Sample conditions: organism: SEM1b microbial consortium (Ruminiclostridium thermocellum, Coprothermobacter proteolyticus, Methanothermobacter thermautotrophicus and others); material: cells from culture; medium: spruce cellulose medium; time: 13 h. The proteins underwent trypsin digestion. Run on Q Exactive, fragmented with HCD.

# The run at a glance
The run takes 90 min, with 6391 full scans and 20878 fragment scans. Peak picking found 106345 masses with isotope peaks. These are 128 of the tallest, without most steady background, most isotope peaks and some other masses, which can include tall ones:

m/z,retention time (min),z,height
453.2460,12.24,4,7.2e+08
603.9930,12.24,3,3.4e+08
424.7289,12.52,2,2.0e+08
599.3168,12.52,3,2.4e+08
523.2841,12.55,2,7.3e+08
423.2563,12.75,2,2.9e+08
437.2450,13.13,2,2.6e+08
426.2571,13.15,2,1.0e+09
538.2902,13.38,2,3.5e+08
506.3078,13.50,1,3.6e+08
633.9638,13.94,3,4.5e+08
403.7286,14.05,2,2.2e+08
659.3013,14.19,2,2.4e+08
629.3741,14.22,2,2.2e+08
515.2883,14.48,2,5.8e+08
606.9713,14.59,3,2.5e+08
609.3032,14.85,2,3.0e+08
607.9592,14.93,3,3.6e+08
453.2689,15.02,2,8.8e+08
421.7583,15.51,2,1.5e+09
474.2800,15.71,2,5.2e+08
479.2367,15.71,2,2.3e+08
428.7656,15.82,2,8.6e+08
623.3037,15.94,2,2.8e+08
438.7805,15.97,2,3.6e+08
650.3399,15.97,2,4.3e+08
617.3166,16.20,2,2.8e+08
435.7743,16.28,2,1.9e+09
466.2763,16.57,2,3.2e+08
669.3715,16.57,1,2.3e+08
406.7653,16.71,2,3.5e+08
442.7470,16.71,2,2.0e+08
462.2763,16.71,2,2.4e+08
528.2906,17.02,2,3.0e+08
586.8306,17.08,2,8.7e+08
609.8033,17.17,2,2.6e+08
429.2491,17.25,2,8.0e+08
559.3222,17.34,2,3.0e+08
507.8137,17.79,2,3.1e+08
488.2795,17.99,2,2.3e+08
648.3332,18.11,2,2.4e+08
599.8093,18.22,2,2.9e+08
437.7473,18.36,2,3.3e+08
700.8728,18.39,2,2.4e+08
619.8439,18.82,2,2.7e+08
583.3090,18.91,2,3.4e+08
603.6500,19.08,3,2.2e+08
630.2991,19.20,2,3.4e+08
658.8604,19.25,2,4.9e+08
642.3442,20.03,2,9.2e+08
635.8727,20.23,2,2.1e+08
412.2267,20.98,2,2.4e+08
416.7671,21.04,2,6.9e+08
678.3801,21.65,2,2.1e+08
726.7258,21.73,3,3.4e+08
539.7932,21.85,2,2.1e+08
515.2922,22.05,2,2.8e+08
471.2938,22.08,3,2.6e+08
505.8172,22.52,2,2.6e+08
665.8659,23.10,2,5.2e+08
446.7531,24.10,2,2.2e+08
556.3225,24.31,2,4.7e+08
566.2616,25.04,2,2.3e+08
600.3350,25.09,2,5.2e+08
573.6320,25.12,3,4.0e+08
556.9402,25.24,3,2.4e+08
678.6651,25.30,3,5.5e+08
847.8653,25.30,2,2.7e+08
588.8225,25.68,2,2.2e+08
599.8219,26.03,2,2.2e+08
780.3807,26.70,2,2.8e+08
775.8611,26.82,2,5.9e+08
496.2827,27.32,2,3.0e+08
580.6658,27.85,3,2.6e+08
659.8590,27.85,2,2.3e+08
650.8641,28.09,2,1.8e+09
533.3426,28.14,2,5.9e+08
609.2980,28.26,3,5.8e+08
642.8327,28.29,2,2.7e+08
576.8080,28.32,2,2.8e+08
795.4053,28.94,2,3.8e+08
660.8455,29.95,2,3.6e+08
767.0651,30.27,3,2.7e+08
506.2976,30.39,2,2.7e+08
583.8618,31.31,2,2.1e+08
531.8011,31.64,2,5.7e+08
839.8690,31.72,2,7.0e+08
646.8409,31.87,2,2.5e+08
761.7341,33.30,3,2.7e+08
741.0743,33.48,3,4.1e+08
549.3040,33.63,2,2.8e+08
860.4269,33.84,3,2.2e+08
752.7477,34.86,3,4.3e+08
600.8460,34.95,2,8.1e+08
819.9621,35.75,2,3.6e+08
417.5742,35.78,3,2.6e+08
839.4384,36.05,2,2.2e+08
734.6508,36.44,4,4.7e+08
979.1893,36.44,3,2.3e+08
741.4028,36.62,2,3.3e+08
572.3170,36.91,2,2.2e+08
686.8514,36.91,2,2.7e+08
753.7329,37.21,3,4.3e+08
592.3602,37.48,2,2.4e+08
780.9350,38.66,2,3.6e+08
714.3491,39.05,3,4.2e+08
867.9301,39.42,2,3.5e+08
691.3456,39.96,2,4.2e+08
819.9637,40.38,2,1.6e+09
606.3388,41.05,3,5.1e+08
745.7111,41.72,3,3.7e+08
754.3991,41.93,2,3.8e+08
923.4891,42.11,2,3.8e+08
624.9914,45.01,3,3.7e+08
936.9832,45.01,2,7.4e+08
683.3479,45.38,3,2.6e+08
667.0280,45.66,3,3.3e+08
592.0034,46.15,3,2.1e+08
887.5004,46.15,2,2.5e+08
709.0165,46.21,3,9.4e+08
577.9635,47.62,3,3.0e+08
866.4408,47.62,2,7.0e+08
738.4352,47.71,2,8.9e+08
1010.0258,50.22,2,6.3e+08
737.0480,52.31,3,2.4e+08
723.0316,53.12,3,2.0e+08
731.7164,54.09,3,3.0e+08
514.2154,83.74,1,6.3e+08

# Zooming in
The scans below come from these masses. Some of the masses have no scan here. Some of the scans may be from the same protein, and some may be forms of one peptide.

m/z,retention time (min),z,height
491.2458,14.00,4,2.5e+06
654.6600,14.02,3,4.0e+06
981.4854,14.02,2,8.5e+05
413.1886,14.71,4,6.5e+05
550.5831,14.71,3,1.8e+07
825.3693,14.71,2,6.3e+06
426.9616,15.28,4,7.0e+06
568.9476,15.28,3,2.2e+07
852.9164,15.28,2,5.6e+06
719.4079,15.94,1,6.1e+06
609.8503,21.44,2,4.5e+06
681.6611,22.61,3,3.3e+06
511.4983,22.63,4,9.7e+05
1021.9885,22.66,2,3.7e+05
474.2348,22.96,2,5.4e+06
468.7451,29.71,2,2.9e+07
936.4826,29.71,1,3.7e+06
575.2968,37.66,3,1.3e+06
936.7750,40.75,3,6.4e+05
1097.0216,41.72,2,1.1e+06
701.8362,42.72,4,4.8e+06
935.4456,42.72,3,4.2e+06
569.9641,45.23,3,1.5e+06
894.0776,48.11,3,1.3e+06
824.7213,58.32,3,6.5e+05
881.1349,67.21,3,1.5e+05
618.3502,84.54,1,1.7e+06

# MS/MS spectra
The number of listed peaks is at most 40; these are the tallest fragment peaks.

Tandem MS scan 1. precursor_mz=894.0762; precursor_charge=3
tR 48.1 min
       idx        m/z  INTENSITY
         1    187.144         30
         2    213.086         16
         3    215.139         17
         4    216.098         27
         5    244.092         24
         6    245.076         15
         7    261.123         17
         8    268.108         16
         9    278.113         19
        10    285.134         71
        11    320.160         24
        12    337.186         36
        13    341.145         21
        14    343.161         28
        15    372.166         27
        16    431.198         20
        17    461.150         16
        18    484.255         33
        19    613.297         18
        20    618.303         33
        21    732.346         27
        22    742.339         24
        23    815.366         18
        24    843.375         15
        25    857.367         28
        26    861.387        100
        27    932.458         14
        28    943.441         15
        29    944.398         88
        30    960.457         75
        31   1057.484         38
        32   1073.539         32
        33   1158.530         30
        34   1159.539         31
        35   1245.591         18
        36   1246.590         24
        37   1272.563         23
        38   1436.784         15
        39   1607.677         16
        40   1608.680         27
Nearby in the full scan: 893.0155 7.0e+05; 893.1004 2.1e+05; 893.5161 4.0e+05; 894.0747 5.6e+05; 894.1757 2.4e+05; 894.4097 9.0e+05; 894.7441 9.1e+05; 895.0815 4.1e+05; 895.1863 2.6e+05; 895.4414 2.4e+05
Peptide call: FHSFVNEVIGDYNTLSDEEFW[Trp->Kynurenin]K
Chance of being right: 90%
From: DUF1911 domain-containing protein (Cthe_1196, A3DEP9, Acetivibrio thermocellus)
Annotated peaks:
| m/z | ion |
|---|---|
| 187.144 | int TL-CO |
| 215.139 | int TL |
| 216.098 | int NT |
| 244.092 | int NE |
| 245.076 | int DE |
| 278.113 | int YN |
| 285.134 | b2 |
| 320.160 | y2-NH3 |
| 337.186 | y2 |
| 343.161 | int VNE |
| 372.166 | b3 |
| 431.198 | b7++ |
| 461.150 | int SDEE |
| 484.255 | y3 |
| 613.297 | y4 |
| 618.303 | b5 |
| 732.346 | b6 |
| 742.339 | y5 |
| 843.375 | b7-H2O |
| 857.367 | y6 |
| 861.387 | b7 |
| 932.458 | a8 |
| 944.398 | y7 |
| 960.457 | b8 |
| 1057.484 | y8 |
| 1073.539 | b9 |
| 1158.530 | y9 |
| 1159.539 | y9 isotope |
| 1245.591 | b11 |
| 1246.590 | b11 isotope |
| 1272.563 | y10 |
| 1607.677 | y13 |
| 1608.680 | y13 isotope |

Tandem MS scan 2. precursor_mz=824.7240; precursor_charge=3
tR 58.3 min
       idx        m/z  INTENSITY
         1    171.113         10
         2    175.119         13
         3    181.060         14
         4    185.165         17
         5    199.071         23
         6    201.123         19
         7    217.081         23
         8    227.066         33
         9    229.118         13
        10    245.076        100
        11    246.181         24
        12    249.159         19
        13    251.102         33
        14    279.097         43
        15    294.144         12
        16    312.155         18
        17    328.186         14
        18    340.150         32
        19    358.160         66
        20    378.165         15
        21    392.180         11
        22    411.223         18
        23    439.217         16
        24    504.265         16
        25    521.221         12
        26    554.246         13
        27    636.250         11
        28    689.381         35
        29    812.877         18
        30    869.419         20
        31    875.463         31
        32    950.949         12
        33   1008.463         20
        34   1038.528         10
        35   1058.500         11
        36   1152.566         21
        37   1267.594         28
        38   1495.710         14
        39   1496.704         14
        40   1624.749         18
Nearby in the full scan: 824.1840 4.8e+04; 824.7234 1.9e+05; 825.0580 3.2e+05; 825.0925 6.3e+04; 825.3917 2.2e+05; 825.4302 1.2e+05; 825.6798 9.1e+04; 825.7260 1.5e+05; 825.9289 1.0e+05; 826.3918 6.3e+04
Peptide call: EDLVDYIEDIDNYWGKEEVK
Chance of being right: 99%
From: DUF1911 domain-containing protein (Cthe_1196, A3DEP9, Acetivibrio thermocellus)
Annotated peaks:
| m/z | ion |
|---|---|
| 201.123 | int DL-CO |
| 217.081 | a2 |
| 227.066 | b2-H2O |
| 229.118 | int DL |
| 245.076 | b2 |
| 246.181 | y2 |
| 251.102 | int DY-CO |
| 279.097 | int DY |
| 328.186 | int DLV |
| 340.150 | b3-H2O |
| 358.160 | b3 |
| 378.165 | int VDY |
| 392.180 | int DYI |
| 439.217 | b4-H2O |
| 504.265 | y4 |
| 521.221 | int DYIE |
| 554.246 | b5-H2O |
| 689.381 | y6 |
| 812.877 | y13++ |
| 869.419 | y14++ |
| 875.463 | y7 |
| 950.949 | y15++ |
| 1008.463 | y16++ |
| 1038.528 | y8 |
| 1152.566 | y9 |
| 1267.594 | y10 |
| 1495.710 | y12 |
| 1496.704 | y12 isotope |
| 1624.749 | y13 |

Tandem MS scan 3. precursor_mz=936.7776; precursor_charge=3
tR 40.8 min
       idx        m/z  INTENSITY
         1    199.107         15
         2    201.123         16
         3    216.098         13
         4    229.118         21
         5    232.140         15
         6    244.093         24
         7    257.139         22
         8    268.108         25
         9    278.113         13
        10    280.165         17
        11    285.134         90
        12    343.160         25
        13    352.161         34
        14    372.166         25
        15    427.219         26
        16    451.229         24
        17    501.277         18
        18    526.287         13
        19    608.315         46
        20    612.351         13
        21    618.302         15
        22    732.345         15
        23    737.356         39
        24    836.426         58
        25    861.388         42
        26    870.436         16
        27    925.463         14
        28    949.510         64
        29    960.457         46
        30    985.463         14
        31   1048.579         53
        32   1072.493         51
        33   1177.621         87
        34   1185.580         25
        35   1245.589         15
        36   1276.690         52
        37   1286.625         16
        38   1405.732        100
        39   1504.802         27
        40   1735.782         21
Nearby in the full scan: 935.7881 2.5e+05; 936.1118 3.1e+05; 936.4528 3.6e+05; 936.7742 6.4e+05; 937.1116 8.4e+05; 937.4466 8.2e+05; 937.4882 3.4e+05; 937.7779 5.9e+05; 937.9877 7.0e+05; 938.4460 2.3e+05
Compared with scan 1, this peptide measures about 128.10 Da heavier. Shared peaks include scan 1's b2, b3, b5, b6, b7, b8 and b11. Shifted by that mass: scan 1's y3 to 612.351 (y4 here), y5 to 870.436 (y6 here), y6 to 985.463 (y7 here), y7 to 1072.493 (y8 here), y8 to 1185.580 (y9 here).
Peptide call: FHSFVNEVIGDYNTLSDEEFW[Trp->Kynurenin]KK
Chance of being right: 80%
From: DUF1911 domain-containing protein (Cthe_1196, A3DEP9, Acetivibrio thermocellus), if the peptide is right
Annotated peaks:
| m/z | ion |
|---|---|
| 257.139 | a2 |
| 285.134 | b2 |
| 343.160 | int VNE |
| 372.166 | b3 |
| 612.351 | y4 |
| 618.302 | b5 |
| 732.345 | b6 |
| 861.388 | b7 |
| 870.436 | y6 |
| 960.457 | b8 |
| 985.463 | y7 |
| 1072.493 | y8 |
| 1185.580 | y9 |
| 1245.589 | b11 |
| 1286.625 | y10 |
| 1735.782 | y14 |

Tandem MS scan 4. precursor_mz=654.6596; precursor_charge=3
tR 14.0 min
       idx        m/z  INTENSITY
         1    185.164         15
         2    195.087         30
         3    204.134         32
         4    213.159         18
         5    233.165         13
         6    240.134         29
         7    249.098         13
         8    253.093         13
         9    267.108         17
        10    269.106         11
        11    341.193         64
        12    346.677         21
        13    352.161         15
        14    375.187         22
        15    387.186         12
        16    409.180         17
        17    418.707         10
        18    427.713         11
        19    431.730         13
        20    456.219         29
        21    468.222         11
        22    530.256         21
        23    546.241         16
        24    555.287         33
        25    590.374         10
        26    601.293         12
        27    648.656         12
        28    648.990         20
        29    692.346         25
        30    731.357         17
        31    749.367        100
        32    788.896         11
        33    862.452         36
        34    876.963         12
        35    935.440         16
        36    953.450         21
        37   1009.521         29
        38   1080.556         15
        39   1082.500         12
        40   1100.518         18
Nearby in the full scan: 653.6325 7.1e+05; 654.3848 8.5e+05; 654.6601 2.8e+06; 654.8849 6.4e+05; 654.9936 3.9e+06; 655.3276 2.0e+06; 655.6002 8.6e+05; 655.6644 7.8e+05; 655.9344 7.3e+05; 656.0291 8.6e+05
Peptide call: EKEHMNLAFIGHVDHGK
Chance of being right: 99%
From: Elongation factor 1-alpha (tuf, O27132, Methanothermobacter thermautotrophicus)
Annotated peaks:
| m/z | ion |
|---|---|
| 195.087 | int GH |
| 204.134 | y2 |
| 240.134 | b2-H2O |
| 249.098 | int EH-H2O |
| 253.093 | int DH |
| 267.108 | int EH |
| 269.106 | int HM |
| 341.193 | y3 |
| 346.677 | y6++ |
| 352.161 | int HVD |
| 375.187 | y7++ |
| 387.186 | b3 |
| 409.180 | int GHVD |
| 431.730 | y8++ |
| 456.219 | y4 |
| 468.222 | b8-H2O++ |
| 555.287 | y5 |
| 648.656 | parent-H2O+++ |
| 648.990 | parent-NH3+++ |
| 692.346 | y6 |
| 731.357 | y7-H2O |
| 749.367 | y7 |
| 862.452 | y8 |
| 935.440 | b8-H2O |
| 953.450 | b8 |
| 1009.521 | y9 |
| 1080.556 | y10 |
| 1082.500 | b9-H2O |
| 1100.518 | b9 |

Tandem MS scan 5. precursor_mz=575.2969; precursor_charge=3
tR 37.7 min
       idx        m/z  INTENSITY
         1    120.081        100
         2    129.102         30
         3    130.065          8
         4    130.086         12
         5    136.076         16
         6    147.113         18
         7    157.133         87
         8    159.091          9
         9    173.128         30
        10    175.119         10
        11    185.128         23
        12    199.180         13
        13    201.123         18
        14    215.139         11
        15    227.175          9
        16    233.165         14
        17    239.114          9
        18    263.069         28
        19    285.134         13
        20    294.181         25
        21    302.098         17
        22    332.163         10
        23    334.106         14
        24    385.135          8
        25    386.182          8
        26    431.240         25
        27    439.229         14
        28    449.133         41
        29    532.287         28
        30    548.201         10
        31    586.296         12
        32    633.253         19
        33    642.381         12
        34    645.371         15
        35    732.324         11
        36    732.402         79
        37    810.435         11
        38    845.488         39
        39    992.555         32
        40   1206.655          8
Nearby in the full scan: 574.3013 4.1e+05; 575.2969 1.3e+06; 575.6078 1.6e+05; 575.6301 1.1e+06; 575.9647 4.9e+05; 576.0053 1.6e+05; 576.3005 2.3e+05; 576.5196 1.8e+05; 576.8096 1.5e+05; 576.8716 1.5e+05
Peptide call: AIM[Oxidation]DADVFISLTHFK
Chance of being right: 99%
From: Ferredoxin (Cthe_1546, A3DFP4, Acetivibrio thermocellus)
Annotated peaks:
| m/z | ion |
|---|---|
| 120.081 | immonium F |
| 129.102 | y1-H2O |
| 130.086 | y1-NH3 |
| 147.113 | y1 |
| 157.133 | a2 |
| 173.128 | int IS-CO |
| 185.128 | b2 |
| 201.123 | int IS |
| 215.139 | int LT |
| 239.114 | int TH |
| 263.069 | int M[Oxidation]D |
| 285.134 | int HF |
| 294.181 | y2 |
| 302.098 | int DAD |
| 332.163 | b3 |
| 334.106 | int M[Oxidation]DA |
| 386.182 | int THF |
| 431.240 | y3 |
| 439.229 | int SLTH |
| 449.133 | int M[Oxidation]DAD |
| 532.287 | y4 |
| 633.253 | b6 |
| 645.371 | y5 |
| 732.324 | b7 |
| 732.402 | y6 |
| 845.488 | y7 |
| 992.555 | y8 |
| 1206.655 | y10 |

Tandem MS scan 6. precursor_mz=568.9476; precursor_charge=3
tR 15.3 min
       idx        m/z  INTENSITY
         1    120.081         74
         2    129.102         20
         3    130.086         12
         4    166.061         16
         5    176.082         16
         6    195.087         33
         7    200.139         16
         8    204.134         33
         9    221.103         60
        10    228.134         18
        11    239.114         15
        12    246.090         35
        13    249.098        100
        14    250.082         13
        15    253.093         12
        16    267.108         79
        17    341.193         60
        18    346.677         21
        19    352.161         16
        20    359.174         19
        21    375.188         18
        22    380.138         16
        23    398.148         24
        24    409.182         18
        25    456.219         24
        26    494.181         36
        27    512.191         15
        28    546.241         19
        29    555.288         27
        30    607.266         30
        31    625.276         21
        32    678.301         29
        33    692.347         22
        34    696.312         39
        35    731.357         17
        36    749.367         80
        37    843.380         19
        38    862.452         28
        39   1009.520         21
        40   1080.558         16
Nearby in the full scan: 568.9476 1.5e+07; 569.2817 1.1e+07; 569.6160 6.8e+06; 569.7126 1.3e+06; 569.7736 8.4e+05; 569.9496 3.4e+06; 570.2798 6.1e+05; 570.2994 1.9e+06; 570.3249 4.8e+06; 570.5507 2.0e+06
Compared with scan 4, this peptide measures about 257.14 Da lighter. The peaks in common include that scan's y5, y6, y6++, y7, y7++, y8, y9 and y10. Shifted by that mass: that scan's b8 to 696.312 (b6 here), b9 to 843.380 (b7 here).
Peptide call: EHMNLAFIGHVDHGK
Chance of being right: 99%
From: Elongation factor 1-alpha (tuf, O27132, Methanothermobacter thermautotrophicus)
Annotated peaks:
| m/z | ion |
|---|---|
| 120.081 | immonium F |
| 129.102 | y1-H2O |
| 130.086 | y1-NH3 |
| 195.087 | int GH |
| 200.139 | int NL-CO |
| 204.134 | y2 |
| 228.134 | int NL |
| 239.114 | a2 |
| 246.090 | int MN |
| 249.098 | b2-H2O |
| 253.093 | int DH |
| 267.108 | b2 |
| 341.193 | y3 |
| 346.677 | y6++ |
| 352.161 | int HVD |
| 359.174 | int MNL |
| 375.188 | y7++ |
| 380.138 | b3-H2O |
| 398.148 | b3 |
| 409.182 | int GHVD |
| 456.219 | y4 |
| 494.181 | b4-H2O |
| 512.191 | b4 |
| 555.288 | y5 |
| 607.266 | b5-H2O |
| 625.276 | b5 |
| 678.301 | b6-H2O |
| 692.347 | y6 |
| 696.312 | b6 |
| 731.357 | y7-H2O |
| 749.367 | y7 |
| 843.380 | b7 |
| 862.452 | y8 |
| 1009.520 | y9 |
| 1080.558 | y10 |

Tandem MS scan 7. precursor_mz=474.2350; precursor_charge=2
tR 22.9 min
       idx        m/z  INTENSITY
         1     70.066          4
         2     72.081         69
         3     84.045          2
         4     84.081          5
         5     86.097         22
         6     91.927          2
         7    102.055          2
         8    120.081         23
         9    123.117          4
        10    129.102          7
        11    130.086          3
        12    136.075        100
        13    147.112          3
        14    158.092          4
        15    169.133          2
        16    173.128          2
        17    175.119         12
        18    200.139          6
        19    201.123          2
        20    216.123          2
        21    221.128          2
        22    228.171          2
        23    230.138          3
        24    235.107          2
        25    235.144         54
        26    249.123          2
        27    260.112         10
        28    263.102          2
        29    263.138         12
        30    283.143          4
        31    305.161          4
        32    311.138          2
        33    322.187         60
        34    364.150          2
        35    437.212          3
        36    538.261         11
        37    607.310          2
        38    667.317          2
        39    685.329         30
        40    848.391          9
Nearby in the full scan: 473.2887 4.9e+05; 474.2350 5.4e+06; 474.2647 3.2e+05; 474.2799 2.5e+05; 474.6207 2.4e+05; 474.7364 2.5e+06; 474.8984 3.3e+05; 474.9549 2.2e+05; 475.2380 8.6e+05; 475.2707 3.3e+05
Peptide call: unidentified

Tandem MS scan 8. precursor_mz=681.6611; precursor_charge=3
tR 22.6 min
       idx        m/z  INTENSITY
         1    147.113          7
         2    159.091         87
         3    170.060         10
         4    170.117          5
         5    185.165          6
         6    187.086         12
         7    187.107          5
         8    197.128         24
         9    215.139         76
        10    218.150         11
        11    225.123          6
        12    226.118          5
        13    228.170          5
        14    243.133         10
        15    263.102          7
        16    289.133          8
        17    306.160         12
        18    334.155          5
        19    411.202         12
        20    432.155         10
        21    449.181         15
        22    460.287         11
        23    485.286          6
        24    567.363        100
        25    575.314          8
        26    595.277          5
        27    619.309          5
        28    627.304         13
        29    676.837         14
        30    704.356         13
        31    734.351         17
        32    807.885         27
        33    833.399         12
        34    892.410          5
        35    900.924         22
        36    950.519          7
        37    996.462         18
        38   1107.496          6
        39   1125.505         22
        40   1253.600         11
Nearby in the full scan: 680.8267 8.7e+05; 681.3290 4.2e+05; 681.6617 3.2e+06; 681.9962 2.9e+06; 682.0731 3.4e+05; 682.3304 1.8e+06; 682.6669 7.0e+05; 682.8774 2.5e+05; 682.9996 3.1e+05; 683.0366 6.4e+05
Peptide call: EIWFDVKEYEEDNKAK
Chance of being right: 99%
From: DUF1911 domain-containing protein (Cthe_1196, A3DEP9, Acetivibrio thermocellus)
Annotated peaks:
| m/z | ion |
|---|---|
| 147.113 | y1 |
| 159.091 | immonium W |
| 215.139 | a2 |
| 218.150 | y2 |
| 225.123 | b2-H2O |
| 228.170 | int VK |
| 243.133 | b2 |
| 263.102 | int FD |
| 306.160 | int WF-CO |
| 334.155 | int WF |
| 411.202 | b3-H2O |
| 449.181 | int WFD |
| 460.287 | y4 |
| 575.314 | y5 |
| 627.304 | y10++ |
| 676.837 | y11++ |
| 704.356 | y6 |
| 734.351 | y12++ |
| 807.885 | y13++ |
| 833.399 | y7 |
| 892.410 | y14-NH3++ |
| 900.924 | y14++ |
| 996.462 | y8 |
| 1107.496 | y9-H2O |
| 1125.505 | y9 |
| 1253.600 | y10 |

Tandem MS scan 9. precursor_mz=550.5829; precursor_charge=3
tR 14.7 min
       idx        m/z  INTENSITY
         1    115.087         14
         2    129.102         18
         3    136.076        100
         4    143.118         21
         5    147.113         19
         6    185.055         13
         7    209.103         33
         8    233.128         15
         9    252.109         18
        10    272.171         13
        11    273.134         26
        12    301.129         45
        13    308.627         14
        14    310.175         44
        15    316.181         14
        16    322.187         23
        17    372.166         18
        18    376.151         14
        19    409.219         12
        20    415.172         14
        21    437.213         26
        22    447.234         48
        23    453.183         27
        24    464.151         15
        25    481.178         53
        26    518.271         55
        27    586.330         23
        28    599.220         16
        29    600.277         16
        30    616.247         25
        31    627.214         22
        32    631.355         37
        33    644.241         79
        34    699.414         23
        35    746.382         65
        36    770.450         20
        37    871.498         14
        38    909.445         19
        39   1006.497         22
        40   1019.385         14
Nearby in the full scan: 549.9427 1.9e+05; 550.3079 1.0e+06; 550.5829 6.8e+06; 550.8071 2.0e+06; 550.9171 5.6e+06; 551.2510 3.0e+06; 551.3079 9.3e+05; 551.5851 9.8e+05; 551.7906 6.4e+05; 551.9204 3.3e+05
Peptide call: DNNHYPYDLAHYK
Chance of being right: 99%
From: DUF1911 domain-containing protein (Cthe_1196, A3DEP9, Acetivibrio thermocellus)
Annotated peaks:
| m/z | ion |
|---|---|
| 129.102 | y1-H2O |
| 136.076 | immonium Y |
| 147.113 | y1 |
| 209.103 | int AH |
| 252.109 | int NH |
| 273.134 | int HY-CO |
| 301.129 | int HY |
| 310.175 | y2 |
| 316.181 | y5++ |
| 322.187 | int LAH |
| 372.166 | int AHY |
| 376.151 | int PYD |
| 415.172 | int NHY |
| 437.213 | int DLAH |
| 447.234 | y3 |
| 453.183 | a4 |
| 464.151 | b4-NH3 |
| 481.178 | b4 |
| 518.271 | y4 |
| 616.247 | a5 |
| 627.214 | b5-NH3 |
| 631.355 | y5 |
| 644.241 | b5 |
| 746.382 | y6 |
| 909.445 | y7 |
| 1006.497 | y8 |
| 1019.385 | b8 |

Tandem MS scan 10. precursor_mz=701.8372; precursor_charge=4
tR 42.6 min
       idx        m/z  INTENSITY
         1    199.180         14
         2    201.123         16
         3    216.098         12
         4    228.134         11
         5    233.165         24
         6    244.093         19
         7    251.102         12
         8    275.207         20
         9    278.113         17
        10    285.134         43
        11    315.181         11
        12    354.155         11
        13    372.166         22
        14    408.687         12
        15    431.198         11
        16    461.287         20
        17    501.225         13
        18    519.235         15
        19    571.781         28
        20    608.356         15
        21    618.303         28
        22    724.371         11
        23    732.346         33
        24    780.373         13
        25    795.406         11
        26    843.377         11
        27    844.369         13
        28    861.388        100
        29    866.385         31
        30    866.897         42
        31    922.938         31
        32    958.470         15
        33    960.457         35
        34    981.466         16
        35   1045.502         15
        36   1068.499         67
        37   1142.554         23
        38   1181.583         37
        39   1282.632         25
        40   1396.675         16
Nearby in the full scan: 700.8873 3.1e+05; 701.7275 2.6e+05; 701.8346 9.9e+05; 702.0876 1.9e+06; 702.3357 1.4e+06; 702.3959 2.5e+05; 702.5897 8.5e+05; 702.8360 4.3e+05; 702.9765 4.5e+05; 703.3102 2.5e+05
Against scan 1, the neutral mass is about 124.11 Da heavier. Recurring here: that scan's b2, b3, b5, b6, b7, b7++ and b8. Moved by the same mass: that scan's y3 to 608.356 (y4 here), y6 to 981.466 (y7 here), y7 to 1068.499 (y8 here), y8 to 1181.583 (y9 here), y9 to 1282.632 (y10 here).
Peptide call: FHSFVNEVIGDYNTLSDEEFWKK
Chance of being right: 99%
From: DUF1911 domain-containing protein (Cthe_1196, A3DEP9, Acetivibrio thermocellus)
Annotated peaks:
| m/z | ion |
|---|---|
| 201.123 | int LS |
| 216.098 | int NT |
| 244.093 | int NE |
| 275.207 | y2 |
| 278.113 | int YN |
| 285.134 | b2 |
| 315.181 | int WK |
| 354.155 | b3-H2O |
| 372.166 | b3 |
| 431.198 | b7++ |
| 461.287 | y3 |
| 501.225 | b4-H2O |
| 519.235 | b4 |
| 608.356 | y4 |
| 618.303 | b5 |
| 732.346 | b6 |
| 780.373 | y12++ |
| 843.377 | b7-H2O |
| 844.369 | b7-NH3 |
| 861.388 | b7 |
| 922.938 | y15++ |
| 960.457 | b8 |
| 981.466 | y7 |
| 1068.499 | y8 |
| 1181.583 | y9 |
| 1282.632 | y10 |
| 1396.675 | y11 |

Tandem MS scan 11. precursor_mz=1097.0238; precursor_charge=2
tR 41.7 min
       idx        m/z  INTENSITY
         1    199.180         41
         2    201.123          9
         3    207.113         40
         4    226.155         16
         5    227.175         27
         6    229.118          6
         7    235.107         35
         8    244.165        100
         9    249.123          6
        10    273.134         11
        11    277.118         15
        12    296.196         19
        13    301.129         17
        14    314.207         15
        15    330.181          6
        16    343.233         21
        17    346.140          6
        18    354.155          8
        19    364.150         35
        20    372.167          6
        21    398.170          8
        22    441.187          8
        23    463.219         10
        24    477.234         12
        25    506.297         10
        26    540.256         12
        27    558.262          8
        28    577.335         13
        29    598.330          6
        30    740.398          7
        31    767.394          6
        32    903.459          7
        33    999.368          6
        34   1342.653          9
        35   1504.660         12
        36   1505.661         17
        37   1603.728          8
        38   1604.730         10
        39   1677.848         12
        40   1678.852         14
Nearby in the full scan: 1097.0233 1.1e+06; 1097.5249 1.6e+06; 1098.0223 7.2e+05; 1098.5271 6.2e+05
Peptide call: LISFEVDNDQQ[Deamidated]YYAYVPK
Chance of being right: 35%
Not ruled out: LISFEVDNDQ[Deamidated]QYYAYVPK (confidence 35%); LISFEVDN[Deamidated]DQQYYAYVPK (confidence 25%)
From: DUF1911 domain-containing protein (Cthe_1196, A3DEP9, Acetivibrio thermocellus)
Annotated peaks under the best match:
| m/z | ion |
|---|---|
| 199.180 | a2 |
| 201.123 | int IS |
| 207.113 | int SF-CO |
| 226.155 | y2-H2O |
| 227.175 | b2 |
| 229.118 | int EV |
| 235.107 | int SF |
| 244.165 | y2 |
| 249.123 | int FE-CO |
| 277.118 | int FE |
| 296.196 | b3-H2O |
| 314.207 | b3 |
| 343.233 | y3 |
| 346.140 | int SFE-H2O |
| 364.150 | int SFE |
| 398.170 | int YYA |
| 463.219 | int SFEV |
| 477.234 | int ISFE |
| 506.297 | y4 |
| 577.335 | y5 |
| 740.398 | y6 |
| 903.459 | y7 |
| 1504.660 | y12 |
| 1505.661 | y12 isotope |
| 1603.728 | y13 |
| 1604.730 | y13 isotope |

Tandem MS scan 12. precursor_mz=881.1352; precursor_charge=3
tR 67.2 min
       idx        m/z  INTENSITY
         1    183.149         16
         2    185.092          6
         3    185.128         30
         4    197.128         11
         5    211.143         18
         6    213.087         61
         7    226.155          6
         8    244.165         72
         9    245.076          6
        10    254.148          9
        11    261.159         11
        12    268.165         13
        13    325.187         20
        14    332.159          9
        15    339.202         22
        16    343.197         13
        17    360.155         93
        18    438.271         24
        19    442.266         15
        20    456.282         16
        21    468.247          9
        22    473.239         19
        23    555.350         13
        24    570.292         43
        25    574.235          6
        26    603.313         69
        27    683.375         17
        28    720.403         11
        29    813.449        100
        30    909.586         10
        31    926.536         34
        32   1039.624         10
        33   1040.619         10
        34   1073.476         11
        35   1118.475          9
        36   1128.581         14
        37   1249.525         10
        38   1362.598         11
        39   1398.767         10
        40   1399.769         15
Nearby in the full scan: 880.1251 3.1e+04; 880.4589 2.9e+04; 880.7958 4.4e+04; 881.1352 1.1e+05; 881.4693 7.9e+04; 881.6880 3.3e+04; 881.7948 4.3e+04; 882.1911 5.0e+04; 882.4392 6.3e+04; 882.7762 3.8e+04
Peptide call: unknown

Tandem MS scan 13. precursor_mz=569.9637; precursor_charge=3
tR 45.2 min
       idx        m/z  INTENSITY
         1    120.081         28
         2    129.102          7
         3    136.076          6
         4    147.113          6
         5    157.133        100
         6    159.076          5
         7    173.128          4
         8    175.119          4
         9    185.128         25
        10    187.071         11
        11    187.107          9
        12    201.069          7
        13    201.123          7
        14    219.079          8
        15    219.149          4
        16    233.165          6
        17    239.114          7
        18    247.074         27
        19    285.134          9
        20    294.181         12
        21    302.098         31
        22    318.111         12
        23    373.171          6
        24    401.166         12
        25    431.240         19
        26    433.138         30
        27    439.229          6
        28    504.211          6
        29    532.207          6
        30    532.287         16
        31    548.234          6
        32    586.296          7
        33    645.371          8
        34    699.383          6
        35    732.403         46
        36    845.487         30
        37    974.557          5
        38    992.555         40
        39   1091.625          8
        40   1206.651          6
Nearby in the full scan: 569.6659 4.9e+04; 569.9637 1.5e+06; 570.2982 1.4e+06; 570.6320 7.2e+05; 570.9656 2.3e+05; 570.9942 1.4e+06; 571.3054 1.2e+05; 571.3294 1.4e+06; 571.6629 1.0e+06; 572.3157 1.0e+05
Compared with scan 5, this peptide measures about 16.00 Da lighter. Shared peaks include scan 5's y2, y3, y4, y5, y6, y7, y8 and y10.
Peptide call: AIMDADVFISLTHFK
Chance of being right: 99%
From: Ferredoxin (Cthe_1546, A3DFP4, Acetivibrio thermocellus)
Annotated peaks:
| m/z | ion |
|---|---|
| 120.081 | immonium F |
| 129.102 | y1-H2O |
| 147.113 | y1 |
| 157.133 | a2 |
| 159.076 | int DA-CO |
| 173.128 | int IS-CO |
| 185.128 | b2 |
| 187.071 | int DA |
| 201.123 | int IS |
| 219.079 | int MD-CO |
| 239.114 | int TH |
| 247.074 | int MD |
| 285.134 | int HF |
| 294.181 | y2 |
| 302.098 | int DAD |
| 318.111 | int MDA |
| 401.166 | int DADV |
| 431.240 | y3 |
| 433.138 | int MDAD |
| 439.229 | int SLTH |
| 532.287 | y4 |
| 645.371 | y5 |
| 732.403 | y6 |
| 845.487 | y7 |
| 992.555 | y8 |
| 1091.625 | y9 |
| 1206.651 | y10 |

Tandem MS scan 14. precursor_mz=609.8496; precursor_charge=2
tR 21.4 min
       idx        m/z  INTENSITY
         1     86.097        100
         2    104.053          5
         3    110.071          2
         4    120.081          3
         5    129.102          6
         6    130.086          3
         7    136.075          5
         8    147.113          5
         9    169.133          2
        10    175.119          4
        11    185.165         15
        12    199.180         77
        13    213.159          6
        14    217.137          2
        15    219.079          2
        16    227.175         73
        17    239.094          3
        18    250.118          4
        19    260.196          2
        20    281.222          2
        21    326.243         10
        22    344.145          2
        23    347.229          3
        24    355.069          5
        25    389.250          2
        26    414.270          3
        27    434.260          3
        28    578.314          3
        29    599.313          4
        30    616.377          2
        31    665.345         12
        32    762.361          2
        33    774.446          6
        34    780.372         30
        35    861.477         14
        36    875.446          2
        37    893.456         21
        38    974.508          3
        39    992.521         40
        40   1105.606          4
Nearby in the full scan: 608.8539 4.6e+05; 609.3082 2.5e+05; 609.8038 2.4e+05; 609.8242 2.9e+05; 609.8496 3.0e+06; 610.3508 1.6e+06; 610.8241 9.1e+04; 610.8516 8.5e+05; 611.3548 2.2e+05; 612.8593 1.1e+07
Peptide call: IIMSGTNIITR
Chance of being right: 99%
From: Type IV pilus assembly protein PilM (Cthe_0656, A3DD62, Acetivibrio thermocellus)
Annotated peaks:
| m/z | ion |
|---|---|
| 86.097 | immonium L/I |
| 104.053 | immonium M |
| 175.119 | y1 |
| 199.180 | a2 |
| 219.079 | int MS |
| 227.175 | b2 |
| 389.250 | y3 |
| 616.377 | y5 |
| 774.446 | y7 |
| 861.477 | y8 |
| 974.508 | y9-H2O |
| 992.521 | y9 |
| 1105.606 | y10 |

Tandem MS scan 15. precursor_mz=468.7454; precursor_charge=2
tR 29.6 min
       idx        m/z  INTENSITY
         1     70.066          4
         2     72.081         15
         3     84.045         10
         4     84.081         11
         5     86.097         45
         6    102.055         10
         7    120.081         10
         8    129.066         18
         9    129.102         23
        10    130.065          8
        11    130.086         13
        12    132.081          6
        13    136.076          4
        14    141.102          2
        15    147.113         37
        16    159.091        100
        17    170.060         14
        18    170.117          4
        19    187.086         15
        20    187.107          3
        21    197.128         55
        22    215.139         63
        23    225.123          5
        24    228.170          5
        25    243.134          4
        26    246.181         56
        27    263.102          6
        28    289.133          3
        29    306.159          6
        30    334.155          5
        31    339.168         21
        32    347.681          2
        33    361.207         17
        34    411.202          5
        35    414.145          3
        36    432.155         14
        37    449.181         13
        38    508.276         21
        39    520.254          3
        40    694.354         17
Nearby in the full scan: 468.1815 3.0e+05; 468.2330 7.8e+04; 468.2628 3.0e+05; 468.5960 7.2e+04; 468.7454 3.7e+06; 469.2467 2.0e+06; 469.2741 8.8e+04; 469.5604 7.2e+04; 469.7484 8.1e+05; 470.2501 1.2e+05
Compared with scan 8, this peptide measures about 1106.49 Da lighter. Recurring here: scan 8's b2 and y1. Moved by the same mass, divided by the ion's charge: scan 8's y14++ to 347.681 (y5++ here).
Peptide call: EIWFDVK
Chance of being right: 98%
From: DUF1911 domain-containing protein (Cthe_1196, A3DEP9, Acetivibrio thermocellus)
Annotated peaks:
| m/z | ion |
|---|---|
| 72.081 | immonium V |
| 84.045 | immonium E-H2O |
| 84.081 | immonium K-NH3 |
| 86.097 | immonium L/I |
| 102.055 | a1 |
| 120.081 | immonium F |
| 129.102 | y1-H2O |
| 130.086 | y1-NH3 |
| 147.113 | y1 |
| 159.091 | immonium W |
| 215.139 | a2 |
| 225.123 | b2-H2O |
| 228.170 | y2-H2O |
| 243.134 | b2 |
| 246.181 | y2 |
| 263.102 | int FD |
| 306.159 | int WF-CO |
| 334.155 | int WF |
| 339.168 | y5-NH3++ |
| 347.681 | y5++ |
| 361.207 | y3 |
| 411.202 | b3-H2O |
| 449.181 | int WFD |
| 508.276 | y4 |
| 694.354 | y5 |

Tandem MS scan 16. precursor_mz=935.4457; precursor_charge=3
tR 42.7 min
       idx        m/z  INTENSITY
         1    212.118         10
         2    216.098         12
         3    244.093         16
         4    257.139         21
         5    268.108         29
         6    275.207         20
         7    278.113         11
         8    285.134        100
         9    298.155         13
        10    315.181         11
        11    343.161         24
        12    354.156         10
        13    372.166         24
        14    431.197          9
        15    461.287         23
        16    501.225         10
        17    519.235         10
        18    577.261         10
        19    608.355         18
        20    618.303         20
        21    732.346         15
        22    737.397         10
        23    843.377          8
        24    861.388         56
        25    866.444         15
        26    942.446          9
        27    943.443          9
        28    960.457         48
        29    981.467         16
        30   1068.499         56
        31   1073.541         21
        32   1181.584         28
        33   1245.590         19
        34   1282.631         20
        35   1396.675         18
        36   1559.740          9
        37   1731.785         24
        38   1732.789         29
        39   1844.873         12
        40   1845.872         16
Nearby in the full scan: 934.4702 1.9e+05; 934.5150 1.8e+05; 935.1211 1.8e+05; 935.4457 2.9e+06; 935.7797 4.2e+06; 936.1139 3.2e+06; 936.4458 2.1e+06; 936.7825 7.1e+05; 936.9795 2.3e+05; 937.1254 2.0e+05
The same neutral mass as scan 10, at another charge and at about the same time. The peaks in common include scan 10's y2, y3, y4, y7, y8, y9, y10 and y11.
Peptide call: FHSFVNEVIGDYNTLSDEEFWKK
Chance of being right: 99%
From: DUF1911 domain-containing protein (Cthe_1196, A3DEP9, Acetivibrio thermocellus)
Annotated peaks:
| m/z | ion |
|---|---|
| 216.098 | int NT |
| 244.093 | int NE |
| 257.139 | a2 |
| 275.207 | y2 |
| 278.113 | int YN |
| 285.134 | b2 |
| 315.181 | int WK |
| 343.161 | int VNE |
| 354.156 | b3-H2O |
| 372.166 | b3 |
| 431.197 | b7++ |
| 461.287 | y3 |
| 501.225 | b4-H2O |
| 519.235 | b4 |
| 608.355 | y4 |
| 618.303 | b5 |
| 732.346 | b6 |
| 737.397 | y5 |
| 843.377 | b7-H2O |
| 861.388 | b7 |
| 866.444 | y6 |
| 942.446 | b8-H2O |
| 943.443 | b8-H2O isotope |
| 960.457 | b8 |
| 981.467 | y7 |
| 1068.499 | y8 |
| 1073.541 | b9 |
| 1181.584 | y9 |
| 1245.590 | b11 |
| 1282.631 | y10 |
| 1396.675 | y11 |
| 1559.740 | y12 |
| 1731.785 | y14 |
| 1732.789 | y14 isotope |
| 1844.873 | y15 |
| 1845.872 | y15 isotope |

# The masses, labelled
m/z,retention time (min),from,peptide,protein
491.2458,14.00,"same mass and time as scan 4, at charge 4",EKEHMNLAFIGHVDHGK,tuf
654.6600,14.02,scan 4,EKEHMNLAFIGHVDHGK,tuf
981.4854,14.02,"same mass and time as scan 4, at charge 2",EKEHMNLAFIGHVDHGK,tuf
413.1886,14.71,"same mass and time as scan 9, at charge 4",DNNHYPYDLAHYK,DUF1911 domain-containing protein (A3DEP9)
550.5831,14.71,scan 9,DNNHYPYDLAHYK,DUF1911 domain-containing protein (A3DEP9)
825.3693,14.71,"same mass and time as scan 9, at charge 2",DNNHYPYDLAHYK,DUF1911 domain-containing protein (A3DEP9)
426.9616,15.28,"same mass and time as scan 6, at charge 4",EHMNLAFIGHVDHGK,tuf
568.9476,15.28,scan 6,EHMNLAFIGHVDHGK,tuf
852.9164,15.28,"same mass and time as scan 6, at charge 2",EHMNLAFIGHVDHGK,tuf
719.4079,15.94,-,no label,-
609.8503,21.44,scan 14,IIMSGTNIITR,Type IV pilus assembly protein PilM (A3DD62)
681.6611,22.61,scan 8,EIWFDVKEYEEDNKAK,DUF1911 domain-containing protein (A3DEP9)
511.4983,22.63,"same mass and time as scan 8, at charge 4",EIWFDVKEYEEDNKAK,DUF1911 domain-containing protein (A3DEP9)
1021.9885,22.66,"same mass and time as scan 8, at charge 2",EIWFDVKEYEEDNKAK,DUF1911 domain-containing protein (A3DEP9)
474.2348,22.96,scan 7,no label,-
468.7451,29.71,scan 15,EIWFDVK,DUF1911 domain-containing protein (A3DEP9)
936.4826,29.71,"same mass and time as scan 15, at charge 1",EIWFDVK,DUF1911 domain-containing protein (A3DEP9)
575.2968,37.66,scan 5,AIM[Oxidation]DADVFISLTHFK,Ferredoxin (A3DFP4)
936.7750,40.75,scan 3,FHSFVNEVIGDYNTLSDEEFW[Trp->Kynurenin]KK (uncertain),"DUF1911 domain-containing protein (A3DEP9), if the peptide is right"
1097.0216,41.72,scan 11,LISFEVDNDQQ[Deamidated]YYAYVPK (site uncertain),DUF1911 domain-containing protein (A3DEP9)
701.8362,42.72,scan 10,FHSFVNEVIGDYNTLSDEEFWKK,DUF1911 domain-containing protein (A3DEP9)
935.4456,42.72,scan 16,FHSFVNEVIGDYNTLSDEEFWKK,DUF1911 domain-containing protein (A3DEP9)
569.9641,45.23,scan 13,AIMDADVFISLTHFK,Ferredoxin (A3DFP4)
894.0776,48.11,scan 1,FHSFVNEVIGDYNTLSDEEFW[Trp->Kynurenin]K,DUF1911 domain-containing protein (A3DEP9)
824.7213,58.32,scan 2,EDLVDYIEDIDNYWGKEEVK,DUF1911 domain-containing protein (A3DEP9)
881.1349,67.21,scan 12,no label,-
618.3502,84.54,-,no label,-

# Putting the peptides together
- Scans 1, 2, 8, 9, 10, 11, 15 and 16: 7 peptides of DUF1911 domain-containing protein (Cthe_1196, A3DEP9, Acetivibrio thermocellus). These scans cover residues 234-246, 288-310, 315-330 and 354-391 of its 412 residues. Scan 3 may belong here too.
- Scans 4 and 6: 2 peptides of Elongation factor 1-alpha (tuf, O27132, Methanothermobacter thermautotrophicus). These scans cover residues 4-20 of its 413 residues.